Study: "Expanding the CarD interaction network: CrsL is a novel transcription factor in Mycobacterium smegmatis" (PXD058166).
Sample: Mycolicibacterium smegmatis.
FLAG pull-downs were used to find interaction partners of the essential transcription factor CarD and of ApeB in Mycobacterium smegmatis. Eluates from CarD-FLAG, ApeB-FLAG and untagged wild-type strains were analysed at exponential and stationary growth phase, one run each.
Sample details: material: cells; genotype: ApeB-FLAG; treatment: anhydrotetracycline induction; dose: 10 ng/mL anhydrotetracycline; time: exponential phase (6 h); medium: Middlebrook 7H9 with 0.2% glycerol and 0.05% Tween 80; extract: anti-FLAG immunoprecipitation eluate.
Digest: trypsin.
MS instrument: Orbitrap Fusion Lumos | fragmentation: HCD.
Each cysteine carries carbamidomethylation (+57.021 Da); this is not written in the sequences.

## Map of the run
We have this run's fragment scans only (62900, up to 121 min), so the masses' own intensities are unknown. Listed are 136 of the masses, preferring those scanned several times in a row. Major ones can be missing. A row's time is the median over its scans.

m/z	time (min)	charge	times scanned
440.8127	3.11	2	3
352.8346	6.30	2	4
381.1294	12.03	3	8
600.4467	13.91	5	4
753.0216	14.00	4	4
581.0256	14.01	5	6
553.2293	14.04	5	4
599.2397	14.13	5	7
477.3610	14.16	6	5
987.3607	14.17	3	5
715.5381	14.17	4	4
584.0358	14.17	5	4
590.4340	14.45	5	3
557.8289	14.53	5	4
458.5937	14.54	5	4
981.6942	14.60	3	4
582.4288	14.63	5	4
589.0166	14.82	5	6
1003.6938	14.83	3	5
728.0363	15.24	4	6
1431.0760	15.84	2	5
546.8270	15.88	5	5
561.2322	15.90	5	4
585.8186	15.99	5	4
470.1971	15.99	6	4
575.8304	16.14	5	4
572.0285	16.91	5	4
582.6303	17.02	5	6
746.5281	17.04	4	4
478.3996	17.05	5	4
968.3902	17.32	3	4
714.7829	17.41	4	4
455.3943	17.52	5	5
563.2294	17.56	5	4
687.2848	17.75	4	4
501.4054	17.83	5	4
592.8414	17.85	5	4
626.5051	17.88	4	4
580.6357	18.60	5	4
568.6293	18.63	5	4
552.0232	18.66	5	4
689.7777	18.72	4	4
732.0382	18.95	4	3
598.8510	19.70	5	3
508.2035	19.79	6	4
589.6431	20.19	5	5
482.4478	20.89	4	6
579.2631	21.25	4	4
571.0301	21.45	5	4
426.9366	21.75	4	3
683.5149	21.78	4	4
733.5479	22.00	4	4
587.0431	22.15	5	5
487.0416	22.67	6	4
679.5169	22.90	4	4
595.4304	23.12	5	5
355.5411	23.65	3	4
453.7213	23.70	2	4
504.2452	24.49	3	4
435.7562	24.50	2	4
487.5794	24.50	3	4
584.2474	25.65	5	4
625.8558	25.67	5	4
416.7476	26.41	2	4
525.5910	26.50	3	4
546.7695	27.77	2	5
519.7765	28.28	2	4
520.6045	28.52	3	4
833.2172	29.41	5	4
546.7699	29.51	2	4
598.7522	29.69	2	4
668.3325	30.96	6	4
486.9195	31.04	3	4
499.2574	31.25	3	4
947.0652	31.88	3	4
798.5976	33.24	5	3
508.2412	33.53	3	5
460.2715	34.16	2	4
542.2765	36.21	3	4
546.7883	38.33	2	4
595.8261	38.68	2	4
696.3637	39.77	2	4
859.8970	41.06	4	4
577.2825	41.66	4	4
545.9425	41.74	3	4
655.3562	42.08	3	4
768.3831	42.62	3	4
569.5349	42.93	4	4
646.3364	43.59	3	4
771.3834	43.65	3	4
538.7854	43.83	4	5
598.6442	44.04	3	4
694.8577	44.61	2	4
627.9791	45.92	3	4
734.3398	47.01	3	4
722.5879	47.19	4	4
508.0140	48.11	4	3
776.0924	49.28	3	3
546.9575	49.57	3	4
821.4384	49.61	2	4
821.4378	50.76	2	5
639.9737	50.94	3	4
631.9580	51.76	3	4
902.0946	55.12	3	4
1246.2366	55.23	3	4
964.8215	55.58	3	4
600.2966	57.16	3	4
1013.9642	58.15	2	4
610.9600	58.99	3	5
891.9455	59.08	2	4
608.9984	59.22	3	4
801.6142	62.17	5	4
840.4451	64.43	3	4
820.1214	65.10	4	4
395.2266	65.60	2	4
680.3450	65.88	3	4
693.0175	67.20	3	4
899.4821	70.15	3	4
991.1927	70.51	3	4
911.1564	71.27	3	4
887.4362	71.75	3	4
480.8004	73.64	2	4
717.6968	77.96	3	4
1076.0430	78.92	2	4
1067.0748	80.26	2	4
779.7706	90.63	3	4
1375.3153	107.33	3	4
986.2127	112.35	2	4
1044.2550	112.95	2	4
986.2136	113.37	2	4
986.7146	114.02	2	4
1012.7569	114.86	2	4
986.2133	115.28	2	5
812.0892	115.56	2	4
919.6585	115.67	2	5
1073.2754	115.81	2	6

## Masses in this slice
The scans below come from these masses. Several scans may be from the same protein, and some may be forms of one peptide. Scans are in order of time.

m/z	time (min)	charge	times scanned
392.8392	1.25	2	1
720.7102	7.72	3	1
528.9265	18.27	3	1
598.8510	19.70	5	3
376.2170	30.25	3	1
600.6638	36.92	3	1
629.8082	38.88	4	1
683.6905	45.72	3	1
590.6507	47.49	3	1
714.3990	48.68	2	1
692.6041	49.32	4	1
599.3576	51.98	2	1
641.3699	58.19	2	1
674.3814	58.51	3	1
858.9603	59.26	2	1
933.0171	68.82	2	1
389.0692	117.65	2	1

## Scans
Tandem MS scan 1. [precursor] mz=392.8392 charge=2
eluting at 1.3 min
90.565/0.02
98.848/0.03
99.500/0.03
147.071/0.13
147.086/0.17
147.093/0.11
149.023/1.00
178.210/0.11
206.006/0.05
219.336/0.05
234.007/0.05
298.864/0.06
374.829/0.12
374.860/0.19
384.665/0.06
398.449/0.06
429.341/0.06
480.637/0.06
Assignment: not identified

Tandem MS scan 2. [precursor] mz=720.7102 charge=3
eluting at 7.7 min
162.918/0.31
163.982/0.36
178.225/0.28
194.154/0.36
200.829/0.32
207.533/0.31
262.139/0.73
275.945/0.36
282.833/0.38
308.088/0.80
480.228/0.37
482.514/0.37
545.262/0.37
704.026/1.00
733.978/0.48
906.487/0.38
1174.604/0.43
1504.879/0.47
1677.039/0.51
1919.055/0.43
Assignment: no confident match

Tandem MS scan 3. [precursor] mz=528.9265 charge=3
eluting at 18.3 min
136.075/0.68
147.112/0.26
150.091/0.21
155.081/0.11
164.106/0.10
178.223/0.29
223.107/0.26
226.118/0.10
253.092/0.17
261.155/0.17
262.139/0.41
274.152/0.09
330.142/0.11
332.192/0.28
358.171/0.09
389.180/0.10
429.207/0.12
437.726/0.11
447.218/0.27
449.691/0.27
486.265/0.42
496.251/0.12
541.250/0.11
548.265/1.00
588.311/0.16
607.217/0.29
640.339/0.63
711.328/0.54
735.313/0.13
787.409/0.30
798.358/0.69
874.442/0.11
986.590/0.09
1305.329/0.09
Assignment: KTGQAPGFSYTDANK (confidence 0.99)
Protein: Cytochrome c (CYCS, P62894, Bos taurus), a common contaminant
Peak assignments:
136.075/0.68 (imm. Y)
147.112/0.26 (y1)
150.091/0.21 (?)
155.081/0.11 (internal PG)
164.106/0.10 (?)
178.223/0.29 (?)
223.107/0.26 (?)
226.118/0.10 (internal APG)
253.092/0.17 (?)
261.155/0.17 (y2)
262.139/0.41 (?)
274.152/0.09 (?)
330.142/0.11 (?)
332.192/0.28 (y3)
358.171/0.09 (internal TGQA)
389.180/0.10 (internal PGFS)
429.207/0.12 (y4-18)
437.726/0.11 (b9^2)
447.218/0.27 (y4)
449.691/0.27 (?)
486.265/0.42 (b5)
496.251/0.12 (?)
541.250/0.11 (y10-18^2)
548.265/1.00 (y5)
588.311/0.16 (?)
607.217/0.29 (?)
640.339/0.63 (b7)
711.328/0.54 (y6)
735.313/0.13 (?)
787.409/0.30 (b8)
798.358/0.69 (y7)
874.442/0.11 (b9)
986.590/0.09 (?)
1305.329/0.09 (?)

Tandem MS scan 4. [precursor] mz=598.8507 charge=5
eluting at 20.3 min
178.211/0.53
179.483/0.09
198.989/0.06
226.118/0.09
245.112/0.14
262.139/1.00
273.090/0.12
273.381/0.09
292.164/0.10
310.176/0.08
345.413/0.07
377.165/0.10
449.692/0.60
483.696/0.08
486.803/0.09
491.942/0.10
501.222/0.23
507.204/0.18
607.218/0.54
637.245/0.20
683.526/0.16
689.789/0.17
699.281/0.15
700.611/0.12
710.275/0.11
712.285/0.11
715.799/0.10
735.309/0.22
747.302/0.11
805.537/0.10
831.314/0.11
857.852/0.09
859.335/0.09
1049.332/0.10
Assignment: none found

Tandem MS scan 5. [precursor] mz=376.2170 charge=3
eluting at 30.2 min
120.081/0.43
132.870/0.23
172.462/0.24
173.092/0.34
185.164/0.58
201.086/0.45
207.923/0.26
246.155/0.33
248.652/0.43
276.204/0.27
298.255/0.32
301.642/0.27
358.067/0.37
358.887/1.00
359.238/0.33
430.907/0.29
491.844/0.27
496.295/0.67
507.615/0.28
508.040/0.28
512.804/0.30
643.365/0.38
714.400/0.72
Assignment: VIAEAFHIAR (confidence 0.99)
Protein: Acetolactate synthase (ilvB, I7FZV4)
Peak assignments:
120.081/0.43 (imm. F)
132.870/0.23 (?)
172.462/0.24 (?)
173.092/0.34 (internal AE-28)
185.164/0.58 (a2)
201.086/0.45 (internal AE)
207.923/0.26 (?)
246.155/0.33 (y2)
248.652/0.43 (y4^2)
276.204/0.27 (?)
298.255/0.32 (?)
301.642/0.27 (?)
358.067/0.37 (?)
358.887/1.00 (?)
359.238/0.33 (y3)
430.907/0.29 (?)
491.844/0.27 (?)
496.295/0.67 (y4)
507.615/0.28 (?)
508.040/0.28 (?)
512.804/0.30 (?)
643.365/0.38 (y5)
714.400/0.72 (y6)

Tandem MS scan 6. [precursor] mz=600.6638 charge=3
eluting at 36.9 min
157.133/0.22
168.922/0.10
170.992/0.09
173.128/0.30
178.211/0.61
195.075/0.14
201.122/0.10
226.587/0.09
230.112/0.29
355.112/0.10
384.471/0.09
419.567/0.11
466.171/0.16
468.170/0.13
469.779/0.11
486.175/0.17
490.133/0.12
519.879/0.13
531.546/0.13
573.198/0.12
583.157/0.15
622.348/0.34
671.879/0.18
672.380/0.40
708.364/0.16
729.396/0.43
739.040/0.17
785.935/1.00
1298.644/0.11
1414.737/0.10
Assignment: TQLDVGPVTNRLPAYR (confidence 0.90)
Protein: Hydrolase, alpha/beta fold family protein (MSMEG_1108, A0QRG4)
Peak assignments:
157.133/0.22 (?)
168.922/0.10 (?)
170.992/0.09 (?)
173.128/0.30 (?)
178.211/0.61 (?)
195.075/0.14 (?)
201.122/0.10 (?)
226.587/0.09 (?)
230.112/0.29 (b2)
355.112/0.10 (?)
384.471/0.09 (?)
419.567/0.11 (?)
466.171/0.16 (?)
468.170/0.13 (?)
469.779/0.11 (?)
486.175/0.17 (?)
490.133/0.12 (?)
519.879/0.13 (?)
531.546/0.13 (?)
573.198/0.12 (?)
583.157/0.15 (?)
622.348/0.34 (y11^2)
671.879/0.18 (y12^2)
672.380/0.40 (?)
708.364/0.16 (?)
729.396/0.43 (y13^2)
739.040/0.17 (?)
785.935/1.00 (y14^2)
1298.644/0.11 (?)
1414.737/0.10 (?)

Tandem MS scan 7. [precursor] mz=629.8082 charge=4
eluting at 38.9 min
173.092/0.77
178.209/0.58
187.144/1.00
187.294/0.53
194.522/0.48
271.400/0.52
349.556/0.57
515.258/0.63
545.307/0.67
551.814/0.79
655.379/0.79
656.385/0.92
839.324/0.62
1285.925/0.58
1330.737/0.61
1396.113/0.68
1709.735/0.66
Assignment: unidentified

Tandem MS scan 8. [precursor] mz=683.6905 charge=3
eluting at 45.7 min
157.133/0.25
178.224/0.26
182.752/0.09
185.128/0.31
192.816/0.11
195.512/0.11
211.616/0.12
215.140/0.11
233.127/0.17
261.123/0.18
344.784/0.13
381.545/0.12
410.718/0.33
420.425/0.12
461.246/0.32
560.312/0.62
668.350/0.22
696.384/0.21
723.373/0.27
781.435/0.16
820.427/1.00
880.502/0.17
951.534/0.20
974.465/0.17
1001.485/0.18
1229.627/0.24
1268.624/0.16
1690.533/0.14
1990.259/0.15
Assignment: LAAFGAHIVAYDPYVSQAR (confidence 0.99)
Protein: D-3-phosphoglycerate dehydrogenase (serA, I7FJ29)
Peak assignments:
157.133/0.25 (a2)
178.224/0.26 (?)
182.752/0.09 (?)
185.128/0.31 (b2)
192.816/0.11 (?)
195.512/0.11 (?)
211.616/0.12 (?)
215.140/0.11 (?)
233.127/0.17 (internal PY-28)
261.123/0.18 (internal PY)
344.784/0.13 (?)
381.545/0.12 (?)
410.718/0.33 (y7^2)
420.425/0.12 (?)
461.246/0.32 (y4)
560.312/0.62 (y5)
668.350/0.22 (b7)
696.384/0.21 (?)
723.373/0.27 (y6)
781.435/0.16 (b8)
820.427/1.00 (y7)
880.502/0.17 (b9)
951.534/0.20 (b10)
974.465/0.17 (?)
1001.485/0.18 (?)
1229.627/0.24 (b12)
1268.624/0.16 (y11)
1690.533/0.14 (?)
1990.259/0.15 (?)

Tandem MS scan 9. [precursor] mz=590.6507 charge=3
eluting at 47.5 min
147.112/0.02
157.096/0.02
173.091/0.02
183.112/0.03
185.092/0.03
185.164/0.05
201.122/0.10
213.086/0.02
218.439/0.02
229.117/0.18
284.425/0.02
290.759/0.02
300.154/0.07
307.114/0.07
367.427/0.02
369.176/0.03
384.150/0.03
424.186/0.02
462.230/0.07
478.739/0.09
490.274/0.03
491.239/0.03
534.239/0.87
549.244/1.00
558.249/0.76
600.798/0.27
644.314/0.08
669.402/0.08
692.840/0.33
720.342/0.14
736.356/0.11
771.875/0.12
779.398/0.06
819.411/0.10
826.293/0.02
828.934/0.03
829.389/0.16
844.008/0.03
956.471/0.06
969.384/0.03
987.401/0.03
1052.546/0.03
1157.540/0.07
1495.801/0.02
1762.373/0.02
Assignment: unassigned

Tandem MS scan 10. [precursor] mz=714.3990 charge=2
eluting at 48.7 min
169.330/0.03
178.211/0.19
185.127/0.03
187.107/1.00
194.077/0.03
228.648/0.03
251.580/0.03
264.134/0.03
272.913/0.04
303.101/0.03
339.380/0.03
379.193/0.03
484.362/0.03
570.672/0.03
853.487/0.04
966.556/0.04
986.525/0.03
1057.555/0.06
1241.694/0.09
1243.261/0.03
Assignment: LAAGSKPIDLFGAPA (confidence 0.90)
Protein: Large ribosomal subunit protein uL23 (rplW, A0QSD3)
Peak assignments:
169.330/0.03 (?)
178.211/0.19 (?)
185.127/0.03 (b2)
187.107/1.00 (y2)
194.077/0.03 (?)
228.648/0.03 (?)
251.580/0.03 (?)
264.134/0.03 (?)
272.913/0.04 (?)
303.101/0.03 (?)
339.380/0.03 (?)
379.193/0.03 (?)
484.362/0.03 (?)
570.672/0.03 (?)
853.487/0.04 (?)
966.556/0.04 (b10)
986.525/0.03 (?)
1057.555/0.06 (?)
1241.694/0.09 (b13)
1243.261/0.03 (?)

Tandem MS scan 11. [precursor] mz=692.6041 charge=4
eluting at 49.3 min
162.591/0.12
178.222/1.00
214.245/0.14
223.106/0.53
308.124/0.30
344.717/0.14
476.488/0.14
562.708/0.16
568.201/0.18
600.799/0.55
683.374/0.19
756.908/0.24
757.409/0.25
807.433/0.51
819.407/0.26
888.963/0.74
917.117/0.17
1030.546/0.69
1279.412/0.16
Assignment: SYGLIEDNVYTFVVHPDSNKTQIK (confidence 0.90)
Protein: Large ribosomal subunit protein uL23 (rplW, A0QSD3)
Peak assignments:
162.591/0.12 (?)
178.222/1.00 (?)
214.245/0.14 (?)
223.106/0.53 (a2)
308.124/0.30 (b3)
344.717/0.14 (?)
476.488/0.14 (?)
562.708/0.16 (?)
568.201/0.18 (?)
600.799/0.55 (?)
683.374/0.19 (y12^2)
756.908/0.24 (y13^2)
757.409/0.25 (y13^2 M+1)
807.433/0.51 (y14^2)
819.407/0.26 (?)
888.963/0.74 (y15^2)
917.117/0.17 (?)
1030.546/0.69 (y9)
1279.412/0.16 (?)

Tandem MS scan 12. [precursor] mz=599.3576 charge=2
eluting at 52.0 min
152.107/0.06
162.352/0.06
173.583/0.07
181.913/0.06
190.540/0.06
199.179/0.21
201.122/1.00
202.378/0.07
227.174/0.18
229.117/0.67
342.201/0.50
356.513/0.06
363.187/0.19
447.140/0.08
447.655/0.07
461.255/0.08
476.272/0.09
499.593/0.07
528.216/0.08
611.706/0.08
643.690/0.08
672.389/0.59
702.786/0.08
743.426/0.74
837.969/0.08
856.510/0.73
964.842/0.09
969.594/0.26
Assignment: DIILAPVISEK (confidence 0.99)
Protein: Large ribosomal subunit protein uL23 (rplW, A0QSD3)
Peak assignments:
152.107/0.06 (?)
162.352/0.06 (?)
173.583/0.07 (?)
181.913/0.06 (?)
190.540/0.06 (?)
199.179/0.21 (internal II-28)
201.122/1.00 (a2)
202.378/0.07 (?)
227.174/0.18 (internal II)
229.117/0.67 (b2)
342.201/0.50 (b3)
356.513/0.06 (?)
363.187/0.19 (y3)
447.140/0.08 (?)
447.655/0.07 (?)
461.255/0.08 (?)
476.272/0.09 (y4)
499.593/0.07 (?)
528.216/0.08 (?)
611.706/0.08 (?)
643.690/0.08 (?)
672.389/0.59 (y6)
702.786/0.08 (?)
743.426/0.74 (y7)
837.969/0.08 (?)
856.510/0.73 (y8)
964.842/0.09 (?)
969.594/0.26 (y9)

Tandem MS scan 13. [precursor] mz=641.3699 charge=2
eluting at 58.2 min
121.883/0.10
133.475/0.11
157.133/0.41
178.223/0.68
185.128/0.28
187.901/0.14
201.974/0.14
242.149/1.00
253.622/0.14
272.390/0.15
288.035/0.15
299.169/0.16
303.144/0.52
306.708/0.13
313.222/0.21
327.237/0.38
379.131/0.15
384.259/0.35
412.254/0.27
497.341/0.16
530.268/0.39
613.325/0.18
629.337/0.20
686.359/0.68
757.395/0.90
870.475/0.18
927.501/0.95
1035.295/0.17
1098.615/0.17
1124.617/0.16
Assignment: LAGLGLAGVGVAHF (confidence 0.99)
Protein: DoxX family protein (MSMEI_0796, I7G2G0)
Peak assignments:
121.883/0.10 (?)
133.475/0.11 (?)
157.133/0.41 (a2)
178.223/0.68 (?)
185.128/0.28 (b2)
187.901/0.14 (?)
201.974/0.14 (?)
242.149/1.00 (b3)
253.622/0.14 (?)
272.390/0.15 (?)
288.035/0.15 (?)
299.169/0.16 (internal AGLG)
303.144/0.52 (y2)
306.708/0.13 (?)
313.222/0.21 (?)
327.237/0.38 (?)
379.131/0.15 (?)
384.259/0.35 (a5)
412.254/0.27 (b5)
497.341/0.16 (?)
530.268/0.39 (y5)
613.325/0.18 (?)
629.337/0.20 (y6)
686.359/0.68 (y7)
757.395/0.90 (y8)
870.475/0.18 (y9)
927.501/0.95 (y10)
1035.295/0.17 (?)
1098.615/0.17 (?)
1124.617/0.16 (?)

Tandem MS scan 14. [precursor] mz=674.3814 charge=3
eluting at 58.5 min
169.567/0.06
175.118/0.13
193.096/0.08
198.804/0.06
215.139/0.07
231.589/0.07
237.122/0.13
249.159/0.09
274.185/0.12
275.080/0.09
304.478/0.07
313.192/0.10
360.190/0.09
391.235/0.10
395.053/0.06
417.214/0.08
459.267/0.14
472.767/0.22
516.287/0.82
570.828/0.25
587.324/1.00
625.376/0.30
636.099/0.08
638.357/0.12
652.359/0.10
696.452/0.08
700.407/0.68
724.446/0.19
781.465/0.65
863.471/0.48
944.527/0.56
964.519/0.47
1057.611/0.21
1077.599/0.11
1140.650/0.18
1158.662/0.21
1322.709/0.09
Assignment: RIGAVGAVGYLTYLAGNAVR (confidence 0.99)
Protein: DoxX family protein (MSMEI_0796, I7G2G0)
Peak assignments:
169.567/0.06 (?)
175.118/0.13 (y1)
193.096/0.08 (?)
198.804/0.06 (?)
215.139/0.07 (internal LT)
231.589/0.07 (?)
237.122/0.13 (?)
249.159/0.09 (b5^2)
274.185/0.12 (y2)
275.080/0.09 (?)
304.478/0.07 (?)
313.192/0.10 (b7^2)
360.190/0.09 (?)
391.235/0.10 (b9^2)
395.053/0.06 (?)
417.214/0.08 (?)
459.267/0.14 (y4)
472.767/0.22 (b10^2)
516.287/0.82 (y5)
570.828/0.25 (b12-18^2)
587.324/1.00 (y6)
625.376/0.30 (b7)
636.099/0.08 (?)
638.357/0.12 (?)
652.359/0.10 (b13-18^2)
696.452/0.08 (a8)
700.407/0.68 (y7)
724.446/0.19 (b8)
781.465/0.65 (b9)
863.471/0.48 (y8)
944.527/0.56 (b10)
964.519/0.47 (y9)
1057.611/0.21 (b11)
1077.599/0.11 (y10)
1140.650/0.18 (b12-18)
1158.662/0.21 (b12)
1322.709/0.09 (?)

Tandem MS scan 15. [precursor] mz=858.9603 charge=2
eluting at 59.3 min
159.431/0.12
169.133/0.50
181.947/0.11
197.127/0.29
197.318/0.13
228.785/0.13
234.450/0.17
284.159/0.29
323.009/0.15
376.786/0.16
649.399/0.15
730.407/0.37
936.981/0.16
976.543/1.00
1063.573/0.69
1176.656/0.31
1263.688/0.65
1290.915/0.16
Assignment: AGEPVSLSPTEFTLLR (confidence 0.90)
Protein: DNA-binding response regulator PhoP (phoP, A0R4L1)
Peak assignments:
159.431/0.12 (?)
169.133/0.50 (internal PV-28)
181.947/0.11 (?)
197.127/0.29 (internal PV)
197.318/0.13 (?)
228.785/0.13 (?)
234.450/0.17 (?)
284.159/0.29 (internal PVS)
323.009/0.15 (?)
376.786/0.16 (?)
649.399/0.15 (y5)
730.407/0.37 (y13^2)
936.981/0.16 (?)
976.543/1.00 (y8)
1063.573/0.69 (y9)
1176.656/0.31 (y10)
1263.688/0.65 (y11)
1290.915/0.16 (?)

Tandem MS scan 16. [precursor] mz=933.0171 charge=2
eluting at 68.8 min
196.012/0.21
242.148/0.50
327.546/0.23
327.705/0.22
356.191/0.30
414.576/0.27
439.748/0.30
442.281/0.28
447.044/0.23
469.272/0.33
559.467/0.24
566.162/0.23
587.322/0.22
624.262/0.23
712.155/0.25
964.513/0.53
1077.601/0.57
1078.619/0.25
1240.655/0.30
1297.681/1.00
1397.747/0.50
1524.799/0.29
Relative to scan 14, the neutral mass is about 156.10 Da lighter. Recurring here: scan 14's y6, y9 and y10. Shifted by that mass: scan 14's b7 to 469.272 (b6 here).
Assignment: IGAVGAVGYLTYLAGNAVR (confidence 0.90)
Protein: DoxX family protein (MSMEI_0796, I7G2G0)
Peak assignments:
196.012/0.21 (?)
242.148/0.50 (b3)
327.546/0.23 (?)
327.705/0.22 (?)
356.191/0.30 (internal LAGN)
414.576/0.27 (?)
439.748/0.30 (?)
442.281/0.28 (?)
447.044/0.23 (?)
469.272/0.33 (b6)
559.467/0.24 (?)
566.162/0.23 (?)
587.322/0.22 (y6)
624.262/0.23 (?)
712.155/0.25 (?)
964.513/0.53 (y9)
1077.601/0.57 (y10)
1078.619/0.25 (?)
1240.655/0.30 (y11)
1297.681/1.00 (y12)
1397.747/0.50 (?)
1524.799/0.29 (y15)

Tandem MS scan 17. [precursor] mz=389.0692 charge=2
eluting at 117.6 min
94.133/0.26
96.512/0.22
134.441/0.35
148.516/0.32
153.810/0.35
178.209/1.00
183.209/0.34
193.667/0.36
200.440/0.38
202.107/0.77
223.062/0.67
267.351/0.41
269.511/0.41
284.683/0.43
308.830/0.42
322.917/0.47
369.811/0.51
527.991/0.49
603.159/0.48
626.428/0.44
Assignment: unknown

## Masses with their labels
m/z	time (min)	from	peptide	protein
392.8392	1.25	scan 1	not assigned	-
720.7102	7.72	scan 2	not assigned	-
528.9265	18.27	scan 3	KTGQAPGFSYTDANK	CYCS of Bos taurus, a contaminant
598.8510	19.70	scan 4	not assigned	-
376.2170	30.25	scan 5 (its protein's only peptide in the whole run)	VIAEAFHIAR	ilvB (rests on one peptide)
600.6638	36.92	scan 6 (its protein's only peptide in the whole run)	TQLDVGPVTNRLPAYR	Hydrolase, alpha/beta fold family protein (A0QRG4) (rests on one peptide)
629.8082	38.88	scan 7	not assigned	-
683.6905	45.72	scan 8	LAAFGAHIVAYDPYVSQAR	serA
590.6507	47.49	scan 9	not assigned	-
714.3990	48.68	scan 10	LAAGSKPIDLFGAPA	rplW
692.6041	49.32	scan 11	SYGLIEDNVYTFVVHPDSNKTQIK	rplW
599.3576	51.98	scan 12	DIILAPVISEK	rplW
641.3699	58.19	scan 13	LAGLGLAGVGVAHF	DoxX family protein (I7G2G0)
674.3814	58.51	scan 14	RIGAVGAVGYLTYLAGNAVR	DoxX family protein (I7G2G0)
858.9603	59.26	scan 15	AGEPVSLSPTEFTLLR	phoP
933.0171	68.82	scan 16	IGAVGAVGYLTYLAGNAVR	DoxX family protein (I7G2G0)
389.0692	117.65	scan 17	not assigned	-

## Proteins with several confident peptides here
- Scans 10, 11 and 12: 3 peptides of Large ribosomal subunit protein uL23 (rplW, A0QSD3). These scans cover residues 9-43 and 86-100 of its 100 residues.
- Scans 13, 14 and 16: 3 peptides of DoxX family protein (MSMEI_0796, I7G2G0). These scans cover residues 21-34 and 77-96 of its 98 residues.